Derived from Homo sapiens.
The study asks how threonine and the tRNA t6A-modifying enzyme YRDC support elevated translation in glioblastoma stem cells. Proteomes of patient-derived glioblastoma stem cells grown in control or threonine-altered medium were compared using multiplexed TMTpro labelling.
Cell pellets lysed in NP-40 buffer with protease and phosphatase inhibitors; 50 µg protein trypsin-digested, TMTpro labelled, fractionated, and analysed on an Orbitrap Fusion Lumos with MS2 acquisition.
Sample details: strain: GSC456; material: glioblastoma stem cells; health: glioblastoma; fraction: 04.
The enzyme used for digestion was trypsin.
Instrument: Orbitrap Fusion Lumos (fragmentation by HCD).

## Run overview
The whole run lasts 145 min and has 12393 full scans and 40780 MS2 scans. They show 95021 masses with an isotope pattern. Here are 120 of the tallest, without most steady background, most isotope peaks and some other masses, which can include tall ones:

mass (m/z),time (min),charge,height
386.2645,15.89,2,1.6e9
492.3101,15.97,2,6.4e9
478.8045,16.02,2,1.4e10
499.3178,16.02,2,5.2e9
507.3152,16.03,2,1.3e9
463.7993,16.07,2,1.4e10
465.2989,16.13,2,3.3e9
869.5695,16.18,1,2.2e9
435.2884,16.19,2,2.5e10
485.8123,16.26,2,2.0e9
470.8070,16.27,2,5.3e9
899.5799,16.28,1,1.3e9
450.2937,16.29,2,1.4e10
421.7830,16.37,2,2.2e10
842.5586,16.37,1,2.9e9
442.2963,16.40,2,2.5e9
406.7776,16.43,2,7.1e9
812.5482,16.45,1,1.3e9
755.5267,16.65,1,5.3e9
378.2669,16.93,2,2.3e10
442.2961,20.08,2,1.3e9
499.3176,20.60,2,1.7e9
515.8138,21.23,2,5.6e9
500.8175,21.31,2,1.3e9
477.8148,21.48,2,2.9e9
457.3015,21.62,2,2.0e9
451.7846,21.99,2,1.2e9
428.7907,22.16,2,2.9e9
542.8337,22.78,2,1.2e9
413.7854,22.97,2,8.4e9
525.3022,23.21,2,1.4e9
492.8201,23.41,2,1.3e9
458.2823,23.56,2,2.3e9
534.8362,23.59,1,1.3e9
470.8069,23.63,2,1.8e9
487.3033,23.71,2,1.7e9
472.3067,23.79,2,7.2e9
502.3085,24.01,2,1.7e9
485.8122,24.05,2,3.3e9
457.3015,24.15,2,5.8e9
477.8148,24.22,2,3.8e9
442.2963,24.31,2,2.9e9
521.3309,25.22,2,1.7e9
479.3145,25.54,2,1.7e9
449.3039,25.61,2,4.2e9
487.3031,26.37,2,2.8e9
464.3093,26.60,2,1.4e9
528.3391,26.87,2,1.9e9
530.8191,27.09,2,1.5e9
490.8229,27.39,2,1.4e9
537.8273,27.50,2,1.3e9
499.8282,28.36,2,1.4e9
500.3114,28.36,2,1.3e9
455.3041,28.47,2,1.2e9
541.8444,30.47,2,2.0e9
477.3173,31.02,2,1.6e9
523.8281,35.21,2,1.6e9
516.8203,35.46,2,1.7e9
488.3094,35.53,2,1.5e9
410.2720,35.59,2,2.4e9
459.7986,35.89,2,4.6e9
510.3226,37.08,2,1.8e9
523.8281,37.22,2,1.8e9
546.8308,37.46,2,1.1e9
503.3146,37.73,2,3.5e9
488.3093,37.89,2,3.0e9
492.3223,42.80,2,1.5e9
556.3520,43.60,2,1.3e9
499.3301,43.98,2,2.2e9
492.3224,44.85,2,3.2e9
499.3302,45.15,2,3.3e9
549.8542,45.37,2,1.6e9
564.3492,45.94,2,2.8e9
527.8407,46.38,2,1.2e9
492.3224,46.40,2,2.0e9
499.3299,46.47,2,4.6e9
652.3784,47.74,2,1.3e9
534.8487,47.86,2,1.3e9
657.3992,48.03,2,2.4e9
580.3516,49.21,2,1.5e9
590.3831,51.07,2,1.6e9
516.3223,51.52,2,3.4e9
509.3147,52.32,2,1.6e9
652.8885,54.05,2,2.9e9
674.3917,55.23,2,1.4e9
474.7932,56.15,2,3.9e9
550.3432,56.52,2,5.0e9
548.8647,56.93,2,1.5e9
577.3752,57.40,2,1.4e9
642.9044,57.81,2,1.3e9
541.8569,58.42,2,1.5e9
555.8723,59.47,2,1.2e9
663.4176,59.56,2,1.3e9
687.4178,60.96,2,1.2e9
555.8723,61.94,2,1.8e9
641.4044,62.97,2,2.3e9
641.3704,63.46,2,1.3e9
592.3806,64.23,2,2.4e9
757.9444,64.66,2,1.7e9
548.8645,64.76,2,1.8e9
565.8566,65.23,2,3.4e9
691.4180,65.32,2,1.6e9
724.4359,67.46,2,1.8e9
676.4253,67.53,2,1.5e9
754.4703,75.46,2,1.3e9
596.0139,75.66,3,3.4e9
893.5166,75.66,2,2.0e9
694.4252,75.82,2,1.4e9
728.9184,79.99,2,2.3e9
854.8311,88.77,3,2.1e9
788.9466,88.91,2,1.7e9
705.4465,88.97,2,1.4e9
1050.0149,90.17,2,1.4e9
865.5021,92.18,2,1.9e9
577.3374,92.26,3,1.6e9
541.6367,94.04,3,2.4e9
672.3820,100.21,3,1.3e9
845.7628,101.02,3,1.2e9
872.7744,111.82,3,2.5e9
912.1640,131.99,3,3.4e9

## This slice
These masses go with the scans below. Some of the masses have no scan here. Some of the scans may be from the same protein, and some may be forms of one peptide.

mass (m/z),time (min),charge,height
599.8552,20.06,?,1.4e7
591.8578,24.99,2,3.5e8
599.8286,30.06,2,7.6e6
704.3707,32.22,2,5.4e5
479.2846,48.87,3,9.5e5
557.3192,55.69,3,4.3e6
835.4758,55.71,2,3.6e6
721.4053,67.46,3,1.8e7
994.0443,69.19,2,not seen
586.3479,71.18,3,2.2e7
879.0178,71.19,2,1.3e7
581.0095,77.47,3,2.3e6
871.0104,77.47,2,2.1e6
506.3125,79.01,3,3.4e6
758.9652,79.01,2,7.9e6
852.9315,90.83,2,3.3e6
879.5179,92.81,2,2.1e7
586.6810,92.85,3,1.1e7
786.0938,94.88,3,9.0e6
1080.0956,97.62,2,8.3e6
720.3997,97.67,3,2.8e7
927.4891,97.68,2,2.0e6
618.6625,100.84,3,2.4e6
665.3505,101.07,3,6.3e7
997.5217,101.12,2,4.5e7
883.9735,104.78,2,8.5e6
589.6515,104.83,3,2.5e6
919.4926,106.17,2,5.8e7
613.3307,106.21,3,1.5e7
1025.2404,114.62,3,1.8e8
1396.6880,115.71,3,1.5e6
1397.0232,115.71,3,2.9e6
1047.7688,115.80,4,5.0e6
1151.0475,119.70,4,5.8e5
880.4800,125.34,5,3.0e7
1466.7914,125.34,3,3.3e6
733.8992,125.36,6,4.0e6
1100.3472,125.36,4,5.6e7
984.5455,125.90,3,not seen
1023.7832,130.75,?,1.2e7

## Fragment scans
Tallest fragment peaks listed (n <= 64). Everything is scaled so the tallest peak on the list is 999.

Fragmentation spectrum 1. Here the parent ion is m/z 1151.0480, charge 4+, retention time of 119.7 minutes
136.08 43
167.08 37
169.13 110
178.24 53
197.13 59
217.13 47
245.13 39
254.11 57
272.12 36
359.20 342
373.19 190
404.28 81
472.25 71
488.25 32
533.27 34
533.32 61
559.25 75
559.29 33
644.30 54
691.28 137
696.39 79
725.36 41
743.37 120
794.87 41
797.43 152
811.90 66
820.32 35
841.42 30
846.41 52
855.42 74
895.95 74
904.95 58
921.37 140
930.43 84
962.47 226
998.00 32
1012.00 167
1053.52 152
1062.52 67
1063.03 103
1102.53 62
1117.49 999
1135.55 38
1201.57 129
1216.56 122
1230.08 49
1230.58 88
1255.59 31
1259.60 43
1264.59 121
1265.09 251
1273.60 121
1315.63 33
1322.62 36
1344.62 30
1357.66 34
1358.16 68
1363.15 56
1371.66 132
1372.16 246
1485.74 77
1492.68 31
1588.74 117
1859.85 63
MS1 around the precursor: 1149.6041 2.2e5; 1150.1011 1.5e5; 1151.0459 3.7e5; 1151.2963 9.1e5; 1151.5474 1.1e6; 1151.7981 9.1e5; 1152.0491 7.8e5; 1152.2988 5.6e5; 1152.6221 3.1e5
Fragment matches: 136.08 Imm-Y | 169.13 int(PV-CO) | 197.13 int(PV) | 217.13 int(PF-CO) | 245.13 int(PF) | 254.11 int(PSS-H2O) | 272.12 int(PSS) | 359.20 y3+ | 373.19 int(PFQ) | 404.28 b1+ | 472.25 int(PFQV) | 533.32 b2+ | 559.25 y10++ | 644.30 int(PSSPFQ) | 691.28 y6+ | 696.39 b3+ | 794.87 y14++ | 797.43 b4+ | 811.90 b11++ | 820.32 y7+ | 846.41 b12-H2O++ | 855.42 b12++ | 895.95 b13-H2O++ | 904.95 b13++ | 921.37 y8+ | 930.43 y17++ | 962.47 b14++ | 1012.00 b15++ | 1053.52 b16-H2O++ | 1062.52 b16++ | 1063.03 b16++ iso1 | 1117.49 y10+ | 1201.57 b18++ | 1216.56 y11+ | 1230.08 b19++ | 1230.58 b19++ iso1 | 1264.59 b20-H2O++ | 1265.09 b20-H2O++ iso1 | 1273.60 b20++ | 1315.63 b8+ | 1344.62 y12+ | 1371.66 b22++ | 1372.16 b22++ iso1 | 1485.74 b10+ | 1588.74 y14+ | 1859.85 y17+
ID: (tmtpro)-VEYTPYEEGLHSVDVTYDGSPVPSSPFQVPVTEGC(cam)DPSR
Certainty: 99%
Source protein: Filamin-A (FLNA, P21333)

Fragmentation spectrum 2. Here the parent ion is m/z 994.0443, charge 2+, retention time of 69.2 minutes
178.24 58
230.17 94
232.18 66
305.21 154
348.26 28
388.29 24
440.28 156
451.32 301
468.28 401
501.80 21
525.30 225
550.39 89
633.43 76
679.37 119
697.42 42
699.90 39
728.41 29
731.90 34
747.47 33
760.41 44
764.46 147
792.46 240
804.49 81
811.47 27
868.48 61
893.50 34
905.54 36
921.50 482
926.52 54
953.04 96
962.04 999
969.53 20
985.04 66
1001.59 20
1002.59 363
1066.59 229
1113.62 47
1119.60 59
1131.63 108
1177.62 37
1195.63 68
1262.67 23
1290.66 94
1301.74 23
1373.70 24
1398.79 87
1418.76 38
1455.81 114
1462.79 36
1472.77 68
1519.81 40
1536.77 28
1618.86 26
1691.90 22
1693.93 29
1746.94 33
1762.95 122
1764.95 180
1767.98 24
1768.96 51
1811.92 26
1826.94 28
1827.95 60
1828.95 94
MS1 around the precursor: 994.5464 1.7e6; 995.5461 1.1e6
Fragment matches: 305.21 intact tag | 440.28 a1+ | 451.32 y1+ | 468.28 b1+ | 525.30 b2+ | 550.39 y2+ | 633.43 y3-CH4SO+ | 679.37 b4+ | 697.42 y3+ | 699.90 y11-CH4SO++ | 728.41 y12-CH4SO++ | 731.90 y11++ | 747.47 y4-CH4SO+ | 760.41 y12++ | 764.46 a5+ | 792.46 b5+ | 804.49 y5-CH4SO+ | 811.47 y4+ | 868.48 y5+ | 893.50 a6+ | 905.54 y6-CH4SO+ | 921.50 b6+ | 962.04 p-CH4SO++ | 969.53 y6+ | 985.04 p-H2O++ | 1002.59 y7-CH4SO+ | 1066.59 y7+ | 1119.60 b8+ | 1131.63 y8-CH4SO+ | 1177.62 y8-H2O+ | 1195.63 y8+ | 1262.67 a10+ | 1290.66 b10+ | 1301.74 y10-CH4SO+ | 1373.70 b11-CH4SO+ | 1398.79 y11-CH4SO+ | 1455.81 y12-CH4SO+ | 1462.79 y11+ | 1472.77 b12-CH4SO+ | 1519.81 y12+ | 1536.77 b12+
ID: (tmtpro)-YGPGIEPTGNM(ox)VK(tmtpro)
Certainty: 99%
Source protein: Filamin-A (FLNA, P21333)

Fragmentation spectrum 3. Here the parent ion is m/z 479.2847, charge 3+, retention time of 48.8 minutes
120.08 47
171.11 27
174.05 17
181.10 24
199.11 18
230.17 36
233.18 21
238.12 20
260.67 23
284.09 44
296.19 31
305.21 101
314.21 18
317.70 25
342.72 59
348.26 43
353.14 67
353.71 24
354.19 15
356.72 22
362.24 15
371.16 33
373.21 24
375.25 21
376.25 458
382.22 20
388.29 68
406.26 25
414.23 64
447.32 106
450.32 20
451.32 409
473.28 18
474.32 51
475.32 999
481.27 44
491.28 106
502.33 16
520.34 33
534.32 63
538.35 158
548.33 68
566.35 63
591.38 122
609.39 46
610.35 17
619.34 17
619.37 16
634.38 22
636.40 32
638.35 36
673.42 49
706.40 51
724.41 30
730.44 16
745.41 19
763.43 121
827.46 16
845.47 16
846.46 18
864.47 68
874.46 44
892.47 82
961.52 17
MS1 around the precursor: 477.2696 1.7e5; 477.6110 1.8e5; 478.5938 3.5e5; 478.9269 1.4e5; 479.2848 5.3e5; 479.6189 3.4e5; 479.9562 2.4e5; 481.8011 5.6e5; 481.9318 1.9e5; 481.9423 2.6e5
Fragment matches: 171.11 int(PT-CO) | 181.10 int(PT-H2O) | 199.11 int(PT) | 260.67 y2-H2O++ | 296.19 y3-H2O++ | 305.21 intact tag | 348.26 a1+ | 353.14 int(PTGD(-h2o)) | 353.71 y4++ | 373.21 y5-H2O++ | 376.25 b1+ | 382.22 y5++ | 447.32 a2+ | 451.32 y1+ | 473.28 p-H2O+++ | 475.32 b2+ | 481.27 y7++ | 520.34 y2-H2O+ | 538.35 y2+ | 591.38 y3-H2O+ | 609.39 y3+ | 673.42 b4+ | 706.40 y4+ | 730.44 b5+ | 745.41 y5-H2O+ | 763.43 y5+ | 827.46 b6+ | 846.46 y6-H2O+ | 864.47 y6+ | 961.52 y7+
ID: (tmtpro)-AVPTGD(-h2o)ASK(tmtpro)
Certainty: 75%
Other candidates: (tmtpro)-AVPTGDAS(-h2o)K(tmtpro) (confidence 15%)
Same sequence; the site is what is uncertain.
Source protein: Filamin-A (FLNA, P21333)

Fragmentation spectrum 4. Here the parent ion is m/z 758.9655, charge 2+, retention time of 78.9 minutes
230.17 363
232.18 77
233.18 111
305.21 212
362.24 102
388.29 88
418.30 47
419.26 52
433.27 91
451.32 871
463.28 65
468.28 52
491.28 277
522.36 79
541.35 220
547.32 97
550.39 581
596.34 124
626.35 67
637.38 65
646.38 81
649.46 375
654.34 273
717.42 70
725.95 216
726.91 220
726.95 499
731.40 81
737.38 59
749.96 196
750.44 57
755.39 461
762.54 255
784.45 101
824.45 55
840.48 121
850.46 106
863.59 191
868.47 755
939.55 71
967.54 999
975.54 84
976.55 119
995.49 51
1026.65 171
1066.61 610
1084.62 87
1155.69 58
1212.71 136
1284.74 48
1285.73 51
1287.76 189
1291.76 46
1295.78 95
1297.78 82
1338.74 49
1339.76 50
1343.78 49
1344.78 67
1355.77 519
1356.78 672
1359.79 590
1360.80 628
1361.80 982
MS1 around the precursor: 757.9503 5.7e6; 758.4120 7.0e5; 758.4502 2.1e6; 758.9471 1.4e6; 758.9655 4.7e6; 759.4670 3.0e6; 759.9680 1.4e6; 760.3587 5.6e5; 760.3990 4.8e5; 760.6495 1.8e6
Fragment matches: 305.21 intact tag | 362.24 b1+ | 451.32 y1+ | 463.28 a2+ | 491.28 b2+ | 550.39 y2+ | 626.35 a3+ | 649.46 y3+ | 654.34 b3+ | 737.38 b4-H2O+ | 749.96 p-H2O++ | 755.39 b4+ | 762.54 y4+ | 840.48 a5+ | 850.46 b5-H2O+ | 863.59 y5+ | 868.47 b5+ | 939.55 a6+ | 967.54 b6+ | 1026.65 y6+ | 1066.61 b7+ | 1155.69 y7+
ID: (tmtpro)-GEYTLVVK(tmtpro)
Certainty: 99%
Source protein: Filamin-A (FLNA, P21333)

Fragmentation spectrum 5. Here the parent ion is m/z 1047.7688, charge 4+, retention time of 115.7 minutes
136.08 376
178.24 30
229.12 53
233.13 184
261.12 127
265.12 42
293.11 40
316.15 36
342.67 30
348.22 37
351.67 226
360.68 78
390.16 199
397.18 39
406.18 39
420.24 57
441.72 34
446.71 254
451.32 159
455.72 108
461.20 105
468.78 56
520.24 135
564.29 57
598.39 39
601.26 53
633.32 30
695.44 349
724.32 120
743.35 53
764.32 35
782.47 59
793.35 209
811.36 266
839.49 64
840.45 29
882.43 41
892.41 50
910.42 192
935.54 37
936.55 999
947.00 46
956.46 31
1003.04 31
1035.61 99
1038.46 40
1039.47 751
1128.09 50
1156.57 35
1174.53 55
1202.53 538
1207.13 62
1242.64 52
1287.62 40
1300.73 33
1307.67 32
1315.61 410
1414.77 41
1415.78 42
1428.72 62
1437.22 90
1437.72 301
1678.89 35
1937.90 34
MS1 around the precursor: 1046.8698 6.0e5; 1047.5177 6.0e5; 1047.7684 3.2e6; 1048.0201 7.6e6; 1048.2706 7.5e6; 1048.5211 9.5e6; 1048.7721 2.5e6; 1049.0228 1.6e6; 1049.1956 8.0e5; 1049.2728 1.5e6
Fragment matches: 136.08 Imm-Y | 229.12 int(VE) | 233.13 int(PY-CO) | 261.12 int(PY) | 265.12 int(TY) | 293.11 int(EY) | 316.15 int(SVE) | 348.22 y3++ | 390.16 int(PYE) | 420.24 b1+ | 451.32 y1+ | 461.20 int(PYEA) | 468.78 y6++ | 564.29 b3+ | 598.39 y2+ | 695.44 y3+ | 724.32 b4+ | 782.47 y4+ | 793.35 b5-H2O+ | 811.36 b5+ | 839.49 y5+ | 882.43 a6+ | 892.41 b6-H2O+ | 910.42 b6+ | 936.55 y6+ | 1003.04 y16++ | 1035.61 y7+ | 1039.47 b7+ | 1128.09 y18++ | 1174.53 a8+ | 1202.53 b8+ | 1207.13 y20++ | 1242.64 y21++ | 1287.62 a9+ | 1300.73 y9+ | 1315.61 b9+ | 1414.77 y11+ | 1415.78 y11+ iso1 | 1428.72 y24-NH3++ | 1437.22 y24++ | 1678.89 y13+
ID: (tmtpro)-DGSC(cam)SVEYIPYEAGTYSLNVTYGGHQVPGSPFK(tmtpro)
Certainty: 99%
Source protein: Filamin-A (FLNA, P21333)

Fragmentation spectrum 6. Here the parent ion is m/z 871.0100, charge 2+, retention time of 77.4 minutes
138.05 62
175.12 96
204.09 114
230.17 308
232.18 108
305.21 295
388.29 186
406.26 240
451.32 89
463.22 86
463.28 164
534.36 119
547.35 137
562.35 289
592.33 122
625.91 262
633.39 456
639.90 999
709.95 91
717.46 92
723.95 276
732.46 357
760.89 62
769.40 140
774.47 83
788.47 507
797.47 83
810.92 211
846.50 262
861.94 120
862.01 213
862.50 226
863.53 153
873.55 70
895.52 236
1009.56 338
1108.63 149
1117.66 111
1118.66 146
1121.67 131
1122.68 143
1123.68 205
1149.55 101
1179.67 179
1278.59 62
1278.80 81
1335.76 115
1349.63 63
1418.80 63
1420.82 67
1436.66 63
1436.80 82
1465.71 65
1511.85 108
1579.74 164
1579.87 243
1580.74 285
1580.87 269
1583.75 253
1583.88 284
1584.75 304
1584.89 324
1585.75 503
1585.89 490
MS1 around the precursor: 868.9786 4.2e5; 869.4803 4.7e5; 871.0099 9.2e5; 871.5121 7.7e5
Fragment matches: 305.21 intact tag | 406.26 b1+ | 463.22 y4+ | 463.28 b2+ | 534.36 a3+ | 547.35 int(NK(tmtpro)) | 562.35 b3+ | 633.39 b4+ | 639.90 b7++ | 717.46 int(AVNK(tmtpro)) | 723.95 b9++ | 732.46 b5+ | 788.47 b10++ | 846.50 b6+ | 862.01 p-H2O++ | 862.50 p-NH3++ | 895.52 y5+ | 1009.56 y6+ | 1108.63 y7+ | 1179.67 y8+ | 1278.80 b7+ | 1335.76 y10+
ID: (tmtpro)-TGVAVNK(tmtpro)PAEF
Certainty: 99%
Source protein: Filamin-A (FLNA, P21333)

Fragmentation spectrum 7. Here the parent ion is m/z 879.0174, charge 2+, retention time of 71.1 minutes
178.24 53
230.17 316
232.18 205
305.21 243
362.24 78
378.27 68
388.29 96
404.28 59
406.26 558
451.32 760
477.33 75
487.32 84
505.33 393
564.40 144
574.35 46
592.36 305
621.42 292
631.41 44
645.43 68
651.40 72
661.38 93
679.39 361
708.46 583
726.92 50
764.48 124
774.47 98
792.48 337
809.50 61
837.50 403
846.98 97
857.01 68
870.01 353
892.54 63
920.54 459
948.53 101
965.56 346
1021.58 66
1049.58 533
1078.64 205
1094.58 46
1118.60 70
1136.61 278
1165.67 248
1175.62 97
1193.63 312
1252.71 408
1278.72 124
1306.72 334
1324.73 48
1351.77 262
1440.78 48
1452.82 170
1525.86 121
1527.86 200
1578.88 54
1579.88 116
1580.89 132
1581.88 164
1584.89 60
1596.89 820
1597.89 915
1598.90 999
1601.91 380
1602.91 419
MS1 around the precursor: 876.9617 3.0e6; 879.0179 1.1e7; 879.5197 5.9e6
Fragment matches: 305.21 intact tag | 378.27 a1+ | 406.26 b1+ | 451.32 y1+ | 477.33 a2+ | 487.32 b2-H2O+ | 505.33 b2+ | 564.40 y2+ | 574.35 b3-H2O+ | 592.36 b3+ | 621.42 y3+ | 651.40 a4+ | 661.38 b4-H2O+ | 679.39 b4+ | 708.46 y4+ | 764.48 a5+ | 774.47 b5-H2O+ | 792.48 b5+ | 837.50 y5+ | 870.01 p-H2O++ | 892.54 a6+ | 920.54 b6+ | 948.53 y6-NH3+ | 965.56 y6+ | 1021.58 a7+ | 1049.58 b7+ | 1078.64 y7+ | 1118.60 b8-H2O+ | 1136.61 b8+ | 1165.67 y8+ | 1175.62 b9-H2O+ | 1193.63 b9+ | 1252.71 y9+ | 1278.72 a10+ | 1306.72 b10+ | 1351.77 y10+
ID: (tmtpro)-TVSSLQESGLK(tmtpro)
Certainty: 99%
Source protein: Filamin-A (FLNA, P21333)

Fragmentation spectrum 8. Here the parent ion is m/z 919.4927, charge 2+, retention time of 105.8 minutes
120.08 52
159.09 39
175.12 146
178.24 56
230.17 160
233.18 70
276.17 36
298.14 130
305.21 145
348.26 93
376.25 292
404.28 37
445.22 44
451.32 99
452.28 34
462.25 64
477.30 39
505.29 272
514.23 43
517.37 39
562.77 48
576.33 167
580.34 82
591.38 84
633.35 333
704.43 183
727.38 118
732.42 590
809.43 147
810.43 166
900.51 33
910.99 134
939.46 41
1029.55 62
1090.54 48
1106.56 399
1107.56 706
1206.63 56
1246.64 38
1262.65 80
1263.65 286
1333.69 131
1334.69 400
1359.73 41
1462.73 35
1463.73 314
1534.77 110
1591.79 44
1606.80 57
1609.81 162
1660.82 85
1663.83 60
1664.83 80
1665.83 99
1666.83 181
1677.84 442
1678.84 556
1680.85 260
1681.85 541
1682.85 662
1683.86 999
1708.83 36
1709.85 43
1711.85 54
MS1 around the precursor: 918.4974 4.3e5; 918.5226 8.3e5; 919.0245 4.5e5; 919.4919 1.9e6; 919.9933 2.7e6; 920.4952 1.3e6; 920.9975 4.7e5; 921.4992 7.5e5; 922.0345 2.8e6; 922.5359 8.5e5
Fragment matches: 120.08 Imm-F | 159.09 Imm-W | 175.12 y1+ | 276.17 y2+ | 298.14 int(PAE) | 305.21 intact tag | 348.26 a1+ | 376.25 b1+ | 445.22 y3-NH3+ | 462.25 y3+ | 477.30 a2+ | 505.29 b2+ | 576.33 b3+ | 633.35 b4+ | 704.43 a5+ | 732.42 b5+ | 809.43 y6+ | 900.51 b7+ | 1029.55 b8+ | 1106.56 y9+ | 1262.65 y11+ | 1263.65 b10+ | 1333.69 y12+ | 1462.73 y13+
ID: (tmtpro)-AEAGVPAEFSIWTR
Certainty: 99%
Source protein: Filamin-A (FLNA, P21333)

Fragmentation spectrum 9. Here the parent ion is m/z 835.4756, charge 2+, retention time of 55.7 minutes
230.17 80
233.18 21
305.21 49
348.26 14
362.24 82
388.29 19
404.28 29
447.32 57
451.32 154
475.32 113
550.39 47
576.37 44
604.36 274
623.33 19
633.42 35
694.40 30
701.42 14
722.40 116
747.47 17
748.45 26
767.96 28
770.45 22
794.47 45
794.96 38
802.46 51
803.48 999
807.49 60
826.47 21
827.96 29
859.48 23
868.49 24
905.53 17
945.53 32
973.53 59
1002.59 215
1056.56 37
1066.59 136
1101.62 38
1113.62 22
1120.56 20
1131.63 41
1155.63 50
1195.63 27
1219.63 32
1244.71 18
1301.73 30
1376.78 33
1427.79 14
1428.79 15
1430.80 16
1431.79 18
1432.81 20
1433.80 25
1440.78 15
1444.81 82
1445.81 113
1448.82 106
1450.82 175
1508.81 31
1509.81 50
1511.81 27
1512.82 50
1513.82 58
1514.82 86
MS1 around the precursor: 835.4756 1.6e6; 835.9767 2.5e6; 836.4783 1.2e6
Relative to scan 2, this peptide measures about 317.14 Da lighter. The peaks in common include scan 2's y1+, y2+, y5+, y7+ and y8+. Moved by the same mass: scan 2's b4+ to 362.24 (b1+ here), b5+ to 475.32 (b2+ here), b6+ to 604.36 (b3+ here), b8+ to 802.46 (b5+ here), b10+ to 973.53 (b7+ here).
Fragment matches: 305.21 intact tag | 362.24 b1+ | 447.32 a2+ | 451.32 y1+ | 475.32 b2+ | 550.39 y2+ | 576.37 a3+ | 604.36 b3+ | 633.42 y3-CH4SO+ | 701.42 b4+ | 747.47 y4-CH4SO+ | 802.46 b5+ | 803.48 p-CH4SO++ | 826.47 p-H2O++ | 859.48 b6+ | 868.49 y5+ | 905.53 y6-CH4SO+ | 945.53 a7+ | 973.53 b7+ | 1002.59 y7-CH4SO+ | 1056.56 b8-CH4SO+ | 1066.59 y7+ | 1120.56 b8+ | 1131.63 y8-CH4SO+ | 1155.63 b9-CH4SO+ | 1195.63 y8+ | 1219.63 b9+ | 1244.71 y9-CH4SO+
ID: (tmtpro)-GIEPTGNM(ox)VK(tmtpro)
Certainty: 99%
Source protein: Filamin-A (FLNA, P21333) (or a close relative)

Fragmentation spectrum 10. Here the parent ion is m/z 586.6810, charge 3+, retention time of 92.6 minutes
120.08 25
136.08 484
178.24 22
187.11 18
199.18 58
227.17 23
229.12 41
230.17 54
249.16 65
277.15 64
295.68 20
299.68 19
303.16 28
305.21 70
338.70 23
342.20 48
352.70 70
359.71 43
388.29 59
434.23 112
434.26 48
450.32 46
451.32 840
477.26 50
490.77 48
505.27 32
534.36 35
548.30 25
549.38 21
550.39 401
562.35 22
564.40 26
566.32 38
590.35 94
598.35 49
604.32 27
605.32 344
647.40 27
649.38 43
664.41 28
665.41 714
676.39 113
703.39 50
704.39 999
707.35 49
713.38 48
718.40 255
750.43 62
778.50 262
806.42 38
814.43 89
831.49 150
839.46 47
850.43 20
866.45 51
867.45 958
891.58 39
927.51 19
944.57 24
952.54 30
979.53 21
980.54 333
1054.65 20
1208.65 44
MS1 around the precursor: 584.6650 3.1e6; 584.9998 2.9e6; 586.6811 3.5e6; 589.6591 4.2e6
Fragment matches: 136.08 Imm-Y | 199.18 int(LI-CO) | 227.17 int(LI) | 229.12 int(ID) | 249.16 int(YL-CO) | 277.15 int(YL) | 305.21 intact tag | 342.20 int(LID) | 434.26 b1+ | 451.32 y1+ | 505.27 int(YLID) | 548.30 b2+ | 550.39 y2+ | 605.32 b3+ | 647.40 y3-H2O+ | 665.41 y3+ | 676.39 a4+ | 704.39 b4+ | 778.50 y4+ | 839.46 a5+ | 850.43 b5-NH3+ | 867.45 b5+ | 891.58 y5+ | 952.54 a6+ | 980.54 b6+ | 1054.65 y6+ | 1208.65 b8+
ID: (tmtpro)-ENGVYLIDVK(tmtpro)
Certainty: 99%
Source protein: Filamin-A (FLNA, P21333)

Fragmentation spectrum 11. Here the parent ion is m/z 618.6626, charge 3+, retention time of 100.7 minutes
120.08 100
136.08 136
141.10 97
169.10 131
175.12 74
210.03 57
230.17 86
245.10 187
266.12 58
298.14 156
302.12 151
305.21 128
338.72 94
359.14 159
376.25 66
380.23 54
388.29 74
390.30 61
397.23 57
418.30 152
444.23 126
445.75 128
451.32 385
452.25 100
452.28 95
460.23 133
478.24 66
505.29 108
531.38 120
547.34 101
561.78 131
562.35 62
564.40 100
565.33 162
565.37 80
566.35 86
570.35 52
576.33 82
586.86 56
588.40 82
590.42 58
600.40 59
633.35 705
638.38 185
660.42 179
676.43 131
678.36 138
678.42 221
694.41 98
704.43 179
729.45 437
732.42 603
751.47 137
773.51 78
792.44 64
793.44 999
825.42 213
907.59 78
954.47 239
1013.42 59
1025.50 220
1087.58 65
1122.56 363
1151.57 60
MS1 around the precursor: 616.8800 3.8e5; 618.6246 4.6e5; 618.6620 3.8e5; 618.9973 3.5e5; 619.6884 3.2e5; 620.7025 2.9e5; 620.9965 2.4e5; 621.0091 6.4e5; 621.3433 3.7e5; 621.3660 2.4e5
Compared with scan 8, the neutral mass is about 16.00 Da heavier. Recurring here: scan 8's b1+, b2+, b3+, b4+, b5+ and y1+. Moved by the same mass: that scan's y3+ to 478.24, y6+ to 825.42, y9+ to 1122.56.
Fragment matches: 120.08 Imm-F | 175.12 y1+ | 298.14 int(PAE) | 305.21 intact tag | 376.25 b1+ | 460.23 y3-H2O+ | 478.24 y3+ | 505.29 b2+ | 561.78 y9++ | 576.33 b3+ | 633.35 b4+ | 678.36 y5+ | 704.43 a5+ | 732.42 b5+ | 825.42 y6+ | 954.47 y7+ | 1025.50 y8+ | 1122.56 y9+
ID: (tmtpro)-AEAGVPAEFSIW(ox)TR
Certainty: 75%
Source protein: Filamin-A (FLNA, P21333), if the peptide is right

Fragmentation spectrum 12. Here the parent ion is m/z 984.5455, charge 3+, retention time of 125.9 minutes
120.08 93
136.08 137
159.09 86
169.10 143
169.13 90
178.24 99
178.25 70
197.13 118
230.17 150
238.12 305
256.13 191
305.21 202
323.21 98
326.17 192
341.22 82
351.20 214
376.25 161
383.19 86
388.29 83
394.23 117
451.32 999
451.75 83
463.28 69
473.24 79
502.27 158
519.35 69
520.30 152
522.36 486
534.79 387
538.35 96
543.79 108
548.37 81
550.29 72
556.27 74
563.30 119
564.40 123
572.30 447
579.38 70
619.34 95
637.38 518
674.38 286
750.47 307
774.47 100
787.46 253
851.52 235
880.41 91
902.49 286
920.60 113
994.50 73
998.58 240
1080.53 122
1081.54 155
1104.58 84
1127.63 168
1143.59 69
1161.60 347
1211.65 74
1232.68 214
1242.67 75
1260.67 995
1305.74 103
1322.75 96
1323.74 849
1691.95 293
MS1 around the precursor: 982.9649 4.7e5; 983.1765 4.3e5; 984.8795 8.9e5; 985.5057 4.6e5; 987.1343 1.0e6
Fragment matches: 120.08 Imm-F | 169.10 int(PA) | 169.13 int(VP-CO) | 197.13 int(VP) | 238.12 int(PAS-H2O) | 256.13 int(PAS) | 305.21 intact tag | 326.17 int(PVE) | 376.25 b1+ | 383.19 int(PGLN(deam)) | 451.32 y1+ | 463.28 b2+ | 473.24 int(PVEF) | 520.30 b3+ | 522.36 y2+ | 637.38 y3+ | 674.38 b5+ | 750.47 y4+ | 787.46 b6+ | 851.52 y5+ | 902.49 b7+ | 998.58 y6+ | 1104.58 b9+ | 1127.63 y7+ | 1143.59 b10-H2O+ | 1161.60 b10+ | 1232.68 a11+ | 1242.67 b11-H2O+ | 1260.67 b11+ | 1305.74 y9-H2O+ | 1323.74 y9+ | 1691.95 y13+
ID: (tmtpro)-ASGPGLN(deam)TTGVPASLPVEFTIDAK(tmtpro)
Certainty: 99%
Source protein: Filamin-A (FLNA, P21333)

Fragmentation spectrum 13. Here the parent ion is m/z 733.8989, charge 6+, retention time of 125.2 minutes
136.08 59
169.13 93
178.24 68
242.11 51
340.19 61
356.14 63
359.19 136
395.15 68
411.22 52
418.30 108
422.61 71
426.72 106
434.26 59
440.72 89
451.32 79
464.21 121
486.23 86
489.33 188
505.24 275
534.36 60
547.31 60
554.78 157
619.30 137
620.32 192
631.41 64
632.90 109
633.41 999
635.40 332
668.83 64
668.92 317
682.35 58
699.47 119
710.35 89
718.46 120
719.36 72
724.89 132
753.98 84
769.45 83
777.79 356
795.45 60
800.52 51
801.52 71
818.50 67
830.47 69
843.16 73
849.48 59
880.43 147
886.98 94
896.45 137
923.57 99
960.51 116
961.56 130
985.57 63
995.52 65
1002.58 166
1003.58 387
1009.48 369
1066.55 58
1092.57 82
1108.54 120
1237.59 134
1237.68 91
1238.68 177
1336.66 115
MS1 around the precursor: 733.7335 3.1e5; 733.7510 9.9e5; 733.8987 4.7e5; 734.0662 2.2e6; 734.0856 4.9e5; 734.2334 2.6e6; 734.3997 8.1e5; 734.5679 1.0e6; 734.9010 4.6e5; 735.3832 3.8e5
Fragment matches: 136.08 Imm-Y | 242.11 int(PGS) | 340.19 int(PLE) | 411.22 int(PLEA) | 422.61 y6+++ | 434.26 b1+ | 451.32 y1+ | 486.23 int(PGSPF) | 534.36 y4++ | 620.32 b3+ | 631.41 int(PTK(tmtpro)) | 633.41 y6++ | 635.40 y3+ | 668.92 y7++ | 718.46 y8++ | 753.98 y9++ | 777.79 y17+++ | 818.50 y10++ | 843.16 y19+++ | 880.43 b5+ | 923.57 y12++ | 1009.48 b6+ | 1108.54 b7+ | 1237.59 b8+ | 1336.66 b9+
ID: (tmtpro)-EEGPYEVEVTYDGVPVPGSPFPLEAVAPTK(tmtpro)PSK(tmtpro)
Certainty: 99%
Source protein: Filamin-A (FLNA, P21333)

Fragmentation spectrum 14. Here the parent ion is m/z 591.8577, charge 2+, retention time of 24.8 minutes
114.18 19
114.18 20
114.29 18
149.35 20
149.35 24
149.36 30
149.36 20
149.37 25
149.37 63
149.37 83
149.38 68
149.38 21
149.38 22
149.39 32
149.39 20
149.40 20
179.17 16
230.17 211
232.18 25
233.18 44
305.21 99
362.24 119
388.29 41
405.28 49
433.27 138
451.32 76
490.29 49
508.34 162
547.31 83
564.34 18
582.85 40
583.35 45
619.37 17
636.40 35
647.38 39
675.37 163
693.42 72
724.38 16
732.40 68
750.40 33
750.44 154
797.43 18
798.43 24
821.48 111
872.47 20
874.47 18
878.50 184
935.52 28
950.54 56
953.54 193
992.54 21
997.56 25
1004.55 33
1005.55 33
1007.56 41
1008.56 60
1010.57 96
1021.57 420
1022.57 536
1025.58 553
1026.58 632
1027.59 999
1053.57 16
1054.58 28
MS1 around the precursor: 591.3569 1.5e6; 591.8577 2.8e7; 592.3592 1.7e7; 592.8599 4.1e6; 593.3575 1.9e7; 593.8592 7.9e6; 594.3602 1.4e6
Fragment matches: 305.21 intact tag | 362.24 b1+ | 405.28 a2+ | 433.27 b2+ | 451.32 y1+ | 490.29 b3+ | 508.34 y2+ | 547.31 b4+ | 582.85 p-H2O++ | 583.35 p-NH3++ | 619.37 y3-NH3+ | 636.40 y3+ | 647.38 a5+ | 675.37 b5+ | 693.42 y4+ | 732.40 b6+ | 750.44 y5+ | 821.48 y6+
ID: (tmtpro)-GAGGQGK(tmtpro)
Certainty: 99%
Source protein: Filamin-A (FLNA, P21333) (or a close relative)

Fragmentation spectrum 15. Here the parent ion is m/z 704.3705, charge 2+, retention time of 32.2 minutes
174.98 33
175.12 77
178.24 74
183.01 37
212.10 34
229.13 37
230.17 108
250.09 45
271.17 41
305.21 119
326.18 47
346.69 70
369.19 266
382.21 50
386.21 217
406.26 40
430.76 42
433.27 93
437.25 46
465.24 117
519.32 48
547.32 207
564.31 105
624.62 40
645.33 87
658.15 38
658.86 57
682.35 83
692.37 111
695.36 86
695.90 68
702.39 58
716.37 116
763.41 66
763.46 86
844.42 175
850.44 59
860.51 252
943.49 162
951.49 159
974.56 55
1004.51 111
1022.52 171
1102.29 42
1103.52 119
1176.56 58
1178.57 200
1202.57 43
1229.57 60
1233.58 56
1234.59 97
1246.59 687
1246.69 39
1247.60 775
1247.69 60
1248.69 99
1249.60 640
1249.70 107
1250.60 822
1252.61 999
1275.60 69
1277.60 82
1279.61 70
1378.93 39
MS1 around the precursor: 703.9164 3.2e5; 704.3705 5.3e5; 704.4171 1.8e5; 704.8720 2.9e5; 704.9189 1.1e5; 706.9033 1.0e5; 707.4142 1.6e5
Fragment matches: 175.12 y1+ | 212.10 int(PGG) | 229.13 y5++ | 305.21 intact tag | 369.19 y4-NH3+ | 386.21 y4+ | 437.25 a1+ | 465.24 b1+ | 564.31 b2+ | 645.33 y7+ | 692.37 b3+ | 695.36 p-H2O++ | 716.37 y8+ | 763.41 b4+ | 844.42 y9+ | 850.44 b5+ | 943.49 y10+ | 951.49 b6+ | 1004.51 b7-H2O+ | 1022.52 b7+
ID: (tmtpro)-C(cam)VQASTAPGGR
Certainty: 99%
Source protein: NADH dehydrogenase [ubiquinone] 1 alpha subcomplex assembly factor 8 (NDUFAF8, A1L188)

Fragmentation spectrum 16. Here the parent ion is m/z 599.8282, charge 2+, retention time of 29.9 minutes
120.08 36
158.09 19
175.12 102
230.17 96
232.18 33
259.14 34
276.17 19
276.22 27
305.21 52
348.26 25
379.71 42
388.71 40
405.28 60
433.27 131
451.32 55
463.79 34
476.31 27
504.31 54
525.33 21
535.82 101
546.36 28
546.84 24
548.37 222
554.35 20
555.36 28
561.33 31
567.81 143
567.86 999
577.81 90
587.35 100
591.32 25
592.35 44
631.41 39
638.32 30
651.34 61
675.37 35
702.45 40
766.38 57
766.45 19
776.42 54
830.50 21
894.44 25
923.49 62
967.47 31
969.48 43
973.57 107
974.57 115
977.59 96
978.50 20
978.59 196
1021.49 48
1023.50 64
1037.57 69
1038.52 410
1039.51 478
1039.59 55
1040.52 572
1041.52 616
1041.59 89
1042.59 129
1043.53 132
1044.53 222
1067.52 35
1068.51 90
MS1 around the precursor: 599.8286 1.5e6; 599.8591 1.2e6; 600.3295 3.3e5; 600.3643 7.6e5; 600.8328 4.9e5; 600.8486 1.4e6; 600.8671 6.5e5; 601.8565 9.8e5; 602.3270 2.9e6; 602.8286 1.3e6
Fragment matches: 120.08 Imm-F | 158.09 y1-NH3+ | 175.12 y1+ | 259.14 y2-NH3+ | 276.17 y2+ | 305.21 intact tag | 405.28 a1+ | 433.27 b1+ | 561.33 b2+ | 591.32 p-NH3++ | 638.32 y5+ | 675.37 b3+ | 766.38 y6+ | 776.42 b4+ | 923.49 b5+
ID: (tmtpro)-QQNTFTR
Certainty: 80%
Source protein: Filamin-A (FLNA, P21333) (or a close relative), if the peptide is right

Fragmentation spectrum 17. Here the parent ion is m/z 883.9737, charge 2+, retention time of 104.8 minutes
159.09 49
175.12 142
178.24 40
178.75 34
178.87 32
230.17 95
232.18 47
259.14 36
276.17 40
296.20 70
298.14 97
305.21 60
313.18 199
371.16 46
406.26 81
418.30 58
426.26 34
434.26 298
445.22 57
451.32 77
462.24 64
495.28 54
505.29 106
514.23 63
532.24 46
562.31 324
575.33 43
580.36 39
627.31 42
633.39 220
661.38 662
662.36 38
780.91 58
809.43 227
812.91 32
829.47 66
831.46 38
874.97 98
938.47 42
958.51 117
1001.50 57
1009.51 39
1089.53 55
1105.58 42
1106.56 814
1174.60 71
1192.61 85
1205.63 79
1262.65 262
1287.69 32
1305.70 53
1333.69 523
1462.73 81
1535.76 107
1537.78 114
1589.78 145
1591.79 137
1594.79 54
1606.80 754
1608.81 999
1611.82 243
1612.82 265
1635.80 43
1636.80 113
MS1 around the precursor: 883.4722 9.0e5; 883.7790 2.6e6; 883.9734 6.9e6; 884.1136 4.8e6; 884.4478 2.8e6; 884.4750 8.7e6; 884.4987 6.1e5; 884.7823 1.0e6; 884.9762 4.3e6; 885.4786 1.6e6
Against scan 8, this peptide measures about 71.04 Da lighter. Shared peaks include scan 8's y1+, y2+, y3+, y6+, y9+, y11+ and y12+. Moved by the same mass: scan 8's b2+ to 434.26 (b1+ here), b3+ to 505.29 (b2+ here), b4+ to 562.31 (b3+ here), b5+ to 661.38 (b4+ here), b7+ to 829.47 (b6+ here).
Fragment matches: 159.09 Imm-W | 175.12 y1+ | 259.14 y2-NH3+ | 276.17 y2+ | 298.14 int(PAE) | 305.21 intact tag | 406.26 a1+ | 434.26 b1+ | 445.22 y3-NH3+ | 462.24 y3+ | 505.29 b2+ | 532.24 int(PAEFS) | 562.31 b3+ | 575.33 y4+ | 633.39 a4+ | 661.38 b4+ | 662.36 y5+ | 809.43 y6+ | 829.47 b6+ | 874.97 p-H2O++ | 938.47 y7+ | 958.51 b7+ | 1009.51 y8+ | 1089.53 y9-NH3+ | 1105.58 b8+ | 1106.56 y9+ | 1174.60 b9-H2O+ | 1192.61 b9+ | 1205.63 y10+ | 1262.65 y11+ | 1287.69 b10-H2O+ | 1305.70 b10+ | 1333.69 y12+
ID: (tmtpro)-EAGVPAEFSIWTR
Certainty: 99%
Source protein: Filamin-A (FLNA, P21333) (or a close relative)

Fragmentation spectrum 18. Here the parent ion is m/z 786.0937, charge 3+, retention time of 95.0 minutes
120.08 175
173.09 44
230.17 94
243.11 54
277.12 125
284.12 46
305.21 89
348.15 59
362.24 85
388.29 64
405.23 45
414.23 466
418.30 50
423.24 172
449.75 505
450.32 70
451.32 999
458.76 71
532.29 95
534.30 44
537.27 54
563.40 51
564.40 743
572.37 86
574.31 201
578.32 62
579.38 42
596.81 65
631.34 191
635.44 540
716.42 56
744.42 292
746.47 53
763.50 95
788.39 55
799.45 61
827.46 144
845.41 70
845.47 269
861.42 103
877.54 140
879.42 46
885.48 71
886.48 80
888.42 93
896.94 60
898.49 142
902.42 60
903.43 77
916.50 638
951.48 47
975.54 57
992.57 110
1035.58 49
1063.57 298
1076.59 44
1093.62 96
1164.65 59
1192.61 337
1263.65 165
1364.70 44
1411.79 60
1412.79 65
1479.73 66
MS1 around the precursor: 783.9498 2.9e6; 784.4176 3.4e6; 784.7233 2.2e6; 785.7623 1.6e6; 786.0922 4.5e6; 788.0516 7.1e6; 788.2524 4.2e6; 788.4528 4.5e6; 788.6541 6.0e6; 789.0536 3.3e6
Fragment matches: 120.08 Imm-F | 173.09 int(TA) | 243.11 int(NQ) | 277.12 int(FE) | 305.21 intact tag | 348.15 int(AFE) | 362.24 b1+ | 451.32 y1+ | 564.40 y2+ | 574.31 b3+ | 631.34 b4+ | 635.44 y3+ | 716.42 a5+ | 744.42 b5+ | 746.47 y4-NH3+ | 763.50 y4+ | 827.46 b6-H2O+ | 845.47 b6+ | 877.54 y5+ | 898.49 b7-H2O+ | 916.50 b7+ | 975.54 y6-NH3+ | 992.57 y6+ | 1035.58 a8+ | 1063.57 b8+ | 1076.59 y7-NH3+ | 1093.62 y7+ | 1164.65 y8+ | 1192.61 b9+ | 1263.65 b10+ | 1364.70 b11+ | 1479.73 b12+
ID: (tmtpro)-GPDGLTAFEATDNQAIK(tmtpro)
Certainty: 99%
Source protein: Myotrophin (MTPN, P58546)

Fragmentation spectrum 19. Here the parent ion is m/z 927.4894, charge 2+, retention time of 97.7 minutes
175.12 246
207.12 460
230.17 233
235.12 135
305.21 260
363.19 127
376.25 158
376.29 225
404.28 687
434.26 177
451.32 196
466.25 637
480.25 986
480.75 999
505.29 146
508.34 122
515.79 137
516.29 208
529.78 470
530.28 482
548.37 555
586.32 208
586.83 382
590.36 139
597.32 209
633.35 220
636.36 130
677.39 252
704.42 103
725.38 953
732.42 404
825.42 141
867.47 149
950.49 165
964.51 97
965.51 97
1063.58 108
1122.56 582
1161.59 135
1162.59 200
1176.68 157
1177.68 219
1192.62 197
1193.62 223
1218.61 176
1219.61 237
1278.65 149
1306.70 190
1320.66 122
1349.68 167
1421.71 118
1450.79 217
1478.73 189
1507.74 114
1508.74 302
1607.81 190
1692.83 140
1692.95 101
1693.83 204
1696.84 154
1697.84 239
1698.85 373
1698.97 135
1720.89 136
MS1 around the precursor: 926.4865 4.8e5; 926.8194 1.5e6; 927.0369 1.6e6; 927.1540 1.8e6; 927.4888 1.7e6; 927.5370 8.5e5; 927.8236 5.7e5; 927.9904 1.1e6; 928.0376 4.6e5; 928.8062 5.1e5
Fragment matches: 175.12 y1+ | 305.21 intact tag | 376.25 b1+ | 505.29 b2+ | 633.35 b4+ | 704.42 a5+ | 732.42 b5+ | 825.42 y6+ | 1122.56 y9+ | 1278.65 y11+ | 1349.68 y12+ | 1478.73 y13+
ID: (tmtpro)-AEAGVPAEFSIW(ox)TR
Certainty: 30%
Source protein: Filamin-A (FLNA, P21333), if the peptide is right

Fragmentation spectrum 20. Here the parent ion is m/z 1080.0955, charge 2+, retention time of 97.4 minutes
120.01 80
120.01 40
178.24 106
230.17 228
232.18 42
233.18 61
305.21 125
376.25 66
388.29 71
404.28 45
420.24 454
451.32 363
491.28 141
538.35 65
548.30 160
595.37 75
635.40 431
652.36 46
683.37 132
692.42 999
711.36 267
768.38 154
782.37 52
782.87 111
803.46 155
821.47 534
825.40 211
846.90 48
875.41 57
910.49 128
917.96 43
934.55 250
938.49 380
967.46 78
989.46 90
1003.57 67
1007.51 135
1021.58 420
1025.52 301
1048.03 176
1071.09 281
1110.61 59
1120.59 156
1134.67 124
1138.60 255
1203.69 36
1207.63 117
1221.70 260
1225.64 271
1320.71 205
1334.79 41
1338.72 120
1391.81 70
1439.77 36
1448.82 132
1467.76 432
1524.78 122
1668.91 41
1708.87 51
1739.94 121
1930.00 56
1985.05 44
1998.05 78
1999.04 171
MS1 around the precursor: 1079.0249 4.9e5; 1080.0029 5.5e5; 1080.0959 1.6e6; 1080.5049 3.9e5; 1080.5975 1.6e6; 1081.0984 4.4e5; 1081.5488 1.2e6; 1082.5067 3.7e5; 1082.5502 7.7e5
Fragment matches: 305.21 intact tag | 420.24 b1+ | 451.32 y1+ | 491.28 b2+ | 538.35 y2+ | 548.30 b3+ | 635.40 y3+ | 683.37 a4+ | 692.42 y4+ | 711.36 b4+ | 768.38 b5+ | 803.46 y5-H2O+ | 821.47 y5+ | 825.40 b6+ | 910.49 a7+ | 934.55 y6+ | 938.49 b7+ | 1003.57 y7-H2O+ | 1007.51 b8-H2O+ | 1021.58 y7+ | 1025.52 b8+ | 1071.09 p-H2O++ | 1110.61 a9+ | 1120.59 b9-H2O+ | 1134.67 y8+ | 1138.60 b9+ | 1203.69 y9-H2O+ | 1207.63 b10-H2O+ | 1221.70 y9+ | 1225.64 b10+ | 1320.71 b11-H2O+ | 1334.79 y10+ | 1338.72 b11+ | 1391.81 y11+ | 1439.77 a12+ | 1448.82 y12+ | 1467.76 b12+ | 1524.78 b13+ | 1668.91 y14+ | 1708.87 b15+ | 1739.94 y15+
ID: (tmtpro)-DAGYGGLSLSIEGPSK(tmtpro)
Certainty: 99%
Source protein: Filamin-A (FLNA, P21333)

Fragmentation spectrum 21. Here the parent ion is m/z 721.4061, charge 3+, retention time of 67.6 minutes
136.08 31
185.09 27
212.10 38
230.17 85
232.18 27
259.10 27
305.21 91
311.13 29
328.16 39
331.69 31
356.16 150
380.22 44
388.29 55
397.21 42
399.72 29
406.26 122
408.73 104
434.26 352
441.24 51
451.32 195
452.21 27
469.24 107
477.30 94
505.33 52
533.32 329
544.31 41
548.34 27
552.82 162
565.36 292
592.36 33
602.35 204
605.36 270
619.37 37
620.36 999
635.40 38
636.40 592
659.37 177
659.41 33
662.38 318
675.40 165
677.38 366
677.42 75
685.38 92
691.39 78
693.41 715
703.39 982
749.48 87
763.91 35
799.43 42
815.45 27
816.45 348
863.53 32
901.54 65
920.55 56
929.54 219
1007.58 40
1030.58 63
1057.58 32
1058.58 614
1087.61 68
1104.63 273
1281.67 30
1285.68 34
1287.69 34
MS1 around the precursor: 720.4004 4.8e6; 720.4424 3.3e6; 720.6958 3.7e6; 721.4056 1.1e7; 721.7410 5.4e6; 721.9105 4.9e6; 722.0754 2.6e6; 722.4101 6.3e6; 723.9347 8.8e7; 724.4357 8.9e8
Fragment matches: 212.10 int(GPG) | 259.10 int(SGN) | 305.21 intact tag | 356.16 int(PSGN) | 397.21 int(PGLE) | 406.26 b1+ | 451.32 y1+ | 469.24 int(PSGNI) | 477.30 b2+ | 544.31 y8-NH3++ | 548.34 y2-NH3+ | 552.82 y8++ | 565.36 y2+ | 605.36 b3+ | 619.37 y3-NH3+ | 636.40 y3+ | 662.38 b4+ | 749.48 y4+ | 799.43 b6-NH3+ | 816.45 b6+ | 863.53 y5+ | 901.54 a7+ | 920.55 y6+ | 929.54 b7+ | 1007.58 y7+ | 1030.58 a8+ | 1058.58 b8+ | 1087.61 y8-NH3+ | 1104.63 y8+ | 1281.67 b11-H2O+
ID: (tmtpro)-TAQGPGLEPSGNIANK(tmtpro)
Certainty: 99%
Source protein: Filamin-A (FLNA, P21333)

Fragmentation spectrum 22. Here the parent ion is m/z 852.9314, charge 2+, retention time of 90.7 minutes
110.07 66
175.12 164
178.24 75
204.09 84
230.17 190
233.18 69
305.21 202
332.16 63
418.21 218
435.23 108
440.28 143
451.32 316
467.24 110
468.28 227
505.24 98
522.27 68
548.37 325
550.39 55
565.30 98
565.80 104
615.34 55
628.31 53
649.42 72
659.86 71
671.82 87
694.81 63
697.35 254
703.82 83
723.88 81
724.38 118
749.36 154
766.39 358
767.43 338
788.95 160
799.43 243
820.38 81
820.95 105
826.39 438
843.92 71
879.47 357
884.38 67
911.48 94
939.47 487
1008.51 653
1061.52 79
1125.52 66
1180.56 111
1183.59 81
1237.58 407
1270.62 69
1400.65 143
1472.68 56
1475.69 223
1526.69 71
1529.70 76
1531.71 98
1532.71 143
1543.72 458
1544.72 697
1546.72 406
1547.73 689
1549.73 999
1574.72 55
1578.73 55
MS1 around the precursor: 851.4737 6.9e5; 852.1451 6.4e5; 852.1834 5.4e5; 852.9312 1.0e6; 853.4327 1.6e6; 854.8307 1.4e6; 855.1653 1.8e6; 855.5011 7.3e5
Fragment matches: 175.12 y1+ | 305.21 intact tag | 332.16 int(PFS) | 418.21 y3-NH3+ | 435.23 y3+ | 440.28 a1+ | 468.28 b1+ | 505.24 y4-NH3+ | 522.27 y4+ | 697.35 b4+ | 749.36 y6-NH3+ | 766.39 y6+ | 826.39 b5+ | 843.92 p-H2O++ | 879.47 y7+ | 911.48 a6+ | 939.47 b6+ | 1008.51 y8+ | 1180.56 y10+ | 1183.59 b8+ | 1237.58 y11+ | 1270.62 b9+
ID: (tmtpro)-YGGDEIPFSPYR
Certainty: 99%
Source protein: Filamin-A (FLNA, P21333)

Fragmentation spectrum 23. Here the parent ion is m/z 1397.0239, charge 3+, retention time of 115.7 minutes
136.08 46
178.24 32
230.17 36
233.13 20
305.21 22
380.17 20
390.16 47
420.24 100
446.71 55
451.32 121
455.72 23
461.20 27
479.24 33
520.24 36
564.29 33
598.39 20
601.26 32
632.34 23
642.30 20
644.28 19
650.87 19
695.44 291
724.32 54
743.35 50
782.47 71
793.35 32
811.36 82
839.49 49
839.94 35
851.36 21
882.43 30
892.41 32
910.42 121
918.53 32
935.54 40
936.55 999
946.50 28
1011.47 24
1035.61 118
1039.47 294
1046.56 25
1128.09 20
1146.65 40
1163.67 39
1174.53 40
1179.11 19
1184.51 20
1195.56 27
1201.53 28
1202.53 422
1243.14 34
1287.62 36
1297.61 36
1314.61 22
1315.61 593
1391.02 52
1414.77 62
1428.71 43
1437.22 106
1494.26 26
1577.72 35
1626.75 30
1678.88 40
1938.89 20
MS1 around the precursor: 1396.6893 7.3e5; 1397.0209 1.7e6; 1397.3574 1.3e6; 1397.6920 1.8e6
Fragment matches: 136.08 Imm-Y | 305.21 intact tag | 380.17 int(GGHQ) | 390.16 int(PYE) | 420.24 b1+ | 451.32 y1+ | 461.20 int(PYEA) | 564.29 b3+ | 598.39 y2+ | 650.87 y9++ | 695.44 y3+ | 724.32 b4+ | 782.47 y4+ | 793.35 b5-H2O+ | 811.36 b5+ | 839.49 y5+ | 839.94 y13++ | 882.43 a6+ | 892.41 b6-H2O+ | 910.42 b6+ | 918.53 y6-H2O+ | 936.55 y6+ | 946.50 y15++ | 1011.47 a7+ | 1035.61 y7+ | 1039.47 b7+ | 1046.56 y17++ | 1128.09 y18++ | 1146.65 y8-NH3+ | 1163.67 y8+ | 1174.53 a8+ | 1184.51 b8-H2O+ | 1202.53 b8+ | 1287.62 a9+ | 1297.61 b9-H2O+ | 1315.61 b9+ | 1391.02 p-NH3+++ | 1414.77 y11+ | 1428.71 y24-NH3++ | 1437.22 y24++ | 1626.75 b27++ | 1678.88 y13+
ID: (tmtpro)-DGSC(cam)SVEYIPYEAGTYSLNVTYGGHQVPGSPFK(tmtpro) selected as M+1
Certainty: 99%
Source protein: Filamin-A (FLNA, P21333)

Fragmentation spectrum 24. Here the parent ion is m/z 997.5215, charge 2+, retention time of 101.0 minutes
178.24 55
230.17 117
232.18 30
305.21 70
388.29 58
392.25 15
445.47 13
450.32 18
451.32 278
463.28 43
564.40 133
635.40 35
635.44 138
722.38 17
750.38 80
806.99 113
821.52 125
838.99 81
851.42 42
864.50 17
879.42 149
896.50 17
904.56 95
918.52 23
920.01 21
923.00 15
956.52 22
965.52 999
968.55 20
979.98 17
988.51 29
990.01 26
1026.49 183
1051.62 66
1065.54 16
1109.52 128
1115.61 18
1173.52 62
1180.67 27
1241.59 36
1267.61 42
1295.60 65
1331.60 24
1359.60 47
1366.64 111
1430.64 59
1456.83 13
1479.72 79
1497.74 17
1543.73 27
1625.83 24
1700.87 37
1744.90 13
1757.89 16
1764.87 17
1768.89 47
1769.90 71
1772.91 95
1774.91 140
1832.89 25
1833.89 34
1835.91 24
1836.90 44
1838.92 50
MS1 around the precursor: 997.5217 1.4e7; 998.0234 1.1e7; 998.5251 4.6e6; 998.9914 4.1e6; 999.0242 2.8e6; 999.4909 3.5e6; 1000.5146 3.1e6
Fragment matches: 305.21 intact tag | 451.32 y1+ | 564.40 y2+ | 635.44 y3+ | 722.38 a3+ | 750.38 b3+ | 806.99 y8-CH4SO++ | 821.52 y4+ | 838.99 y8++ | 851.42 a4+ | 864.50 y9-CH4SO++ | 879.42 b4+ | 896.50 y9++ | 904.56 y5-CH4SO+ | 965.52 p-CH4SO++ | 968.55 y5+ | 988.51 p-H2O++ | 1026.49 b5+ | 1051.62 y6-CH4SO+ | 1109.52 b6-CH4SO+ | 1115.61 y6+ | 1173.52 b6+ | 1180.67 y7-CH4SO+ | 1295.60 b7-CH4SO+ | 1331.60 a7+ | 1359.60 b7+ | 1366.64 b8-CH4SO+ | 1430.64 b8+ | 1479.72 b9-CH4SO+ | 1543.73 b9+
ID: (ac)-C(cam)DK(tmtpro)EFM(ox)WALK(tmtpro)
Certainty: 99%
Source protein: Myotrophin (MTPN, P58546)

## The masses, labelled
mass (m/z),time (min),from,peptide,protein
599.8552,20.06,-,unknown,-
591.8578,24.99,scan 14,(tmtpro)-GAGGQGK(tmtpro),FLNA (or a close relative)
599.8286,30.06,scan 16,(tmtpro)-QQNTFTR (uncertain),"FLNA (or a close relative), if the peptide is right"
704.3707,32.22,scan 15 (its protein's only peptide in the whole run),(tmtpro)-C(cam)VQASTAPGGR,NDUFAF8 (rests on one peptide)
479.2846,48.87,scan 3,(tmtpro)-AVPTGD(-h2o)ASK(tmtpro) (site uncertain),FLNA
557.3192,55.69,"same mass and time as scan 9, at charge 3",(tmtpro)-GIEPTGNM(ox)VK(tmtpro),FLNA (or a close relative)
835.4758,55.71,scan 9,(tmtpro)-GIEPTGNM(ox)VK(tmtpro),FLNA (or a close relative)
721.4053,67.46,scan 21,(tmtpro)-TAQGPGLEPSGNIANK(tmtpro),FLNA
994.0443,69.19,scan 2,(tmtpro)-YGPGIEPTGNM(ox)VK(tmtpro),FLNA
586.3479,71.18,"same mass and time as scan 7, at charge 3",(tmtpro)-TVSSLQESGLK(tmtpro),FLNA
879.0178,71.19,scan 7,(tmtpro)-TVSSLQESGLK(tmtpro),FLNA
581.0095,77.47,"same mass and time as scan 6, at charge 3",(tmtpro)-TGVAVNK(tmtpro)PAEF,FLNA
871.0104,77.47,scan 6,(tmtpro)-TGVAVNK(tmtpro)PAEF,FLNA
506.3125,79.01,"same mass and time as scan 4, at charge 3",(tmtpro)-GEYTLVVK(tmtpro),FLNA
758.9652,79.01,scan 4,(tmtpro)-GEYTLVVK(tmtpro),FLNA
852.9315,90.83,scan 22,(tmtpro)-YGGDEIPFSPYR,FLNA
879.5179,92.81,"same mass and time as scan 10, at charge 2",(tmtpro)-ENGVYLIDVK(tmtpro),FLNA
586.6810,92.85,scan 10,(tmtpro)-ENGVYLIDVK(tmtpro),FLNA
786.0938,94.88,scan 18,(tmtpro)-GPDGLTAFEATDNQAIK(tmtpro),MTPN
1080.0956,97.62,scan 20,(tmtpro)-DAGYGGLSLSIEGPSK(tmtpro),FLNA
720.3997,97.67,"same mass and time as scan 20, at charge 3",(tmtpro)-DAGYGGLSLSIEGPSK(tmtpro),FLNA
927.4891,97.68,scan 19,(tmtpro)-AEAGVPAEFSIW(ox)TR (only a guess),"FLNA, if the peptide is right"
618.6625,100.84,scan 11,(tmtpro)-AEAGVPAEFSIW(ox)TR (uncertain),"FLNA, if the peptide is right"
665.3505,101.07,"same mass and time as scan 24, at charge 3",(ac)-C(cam)DK(tmtpro)EFM(ox)WALK(tmtpro),MTPN
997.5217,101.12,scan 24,(ac)-C(cam)DK(tmtpro)EFM(ox)WALK(tmtpro),MTPN
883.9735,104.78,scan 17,(tmtpro)-EAGVPAEFSIWTR,FLNA (or a close relative)
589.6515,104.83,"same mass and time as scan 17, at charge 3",(tmtpro)-EAGVPAEFSIWTR,FLNA (or a close relative)
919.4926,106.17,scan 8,(tmtpro)-AEAGVPAEFSIWTR,FLNA
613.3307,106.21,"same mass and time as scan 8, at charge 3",(tmtpro)-AEAGVPAEFSIWTR,FLNA
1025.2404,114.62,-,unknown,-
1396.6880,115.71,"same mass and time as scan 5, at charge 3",(tmtpro)-DGSC(cam)SVEYIPYEAGTYSLNVTYGGHQVPGSPFK(tmtpro),FLNA
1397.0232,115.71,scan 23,(tmtpro)-DGSC(cam)SVEYIPYEAGTYSLNVTYGGHQVPGSPFK(tmtpro) selected as M+1,FLNA
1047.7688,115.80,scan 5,(tmtpro)-DGSC(cam)SVEYIPYEAGTYSLNVTYGGHQVPGSPFK(tmtpro),FLNA
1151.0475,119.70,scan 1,(tmtpro)-VEYTPYEEGLHSVDVTYDGSPVPSSPFQVPVTEGC(cam)DPSR,FLNA
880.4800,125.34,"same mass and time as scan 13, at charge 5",(tmtpro)-EEGPYEVEVTYDGVPVPGSPFPLEAVAPTK(tmtpro)PSK(tmtpro),FLNA
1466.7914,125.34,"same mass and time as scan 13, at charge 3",(tmtpro)-EEGPYEVEVTYDGVPVPGSPFPLEAVAPTK(tmtpro)PSK(tmtpro),FLNA
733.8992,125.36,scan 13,(tmtpro)-EEGPYEVEVTYDGVPVPGSPFPLEAVAPTK(tmtpro)PSK(tmtpro),FLNA
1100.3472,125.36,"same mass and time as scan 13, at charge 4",(tmtpro)-EEGPYEVEVTYDGVPVPGSPFPLEAVAPTK(tmtpro)PSK(tmtpro),FLNA
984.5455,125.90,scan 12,(tmtpro)-ASGPGLN(deam)TTGVPASLPVEFTIDAK(tmtpro),FLNA
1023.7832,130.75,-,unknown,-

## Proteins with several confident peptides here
- Scans 1, 2, 3, 4, 5, 6, 7, 8, 9, 10, 12, 13, 14, 17, 20, 21, 22 and 23: 17 peptides of Filamin-A (FLNA, P21333). These scans cover residues 287-299, 385-400, 685-695, 997-1003, 1037-1069, 1319-1357, 1407-1439, 1550-1573, 1622-1633, 1636-1644, 2074-2089, 2251-2264, 2336-2346, 2396-2405 and 2624-2631 of its 2647 residues. 3 of the peptides could also come from a close relative. Scans 11, 16 and 19 may belong here too.
- Scans 18 and 24: 2 peptides of Myotrophin (MTPN, P58546). These scans cover residues 2-11 and 98-114 of its 118 residues.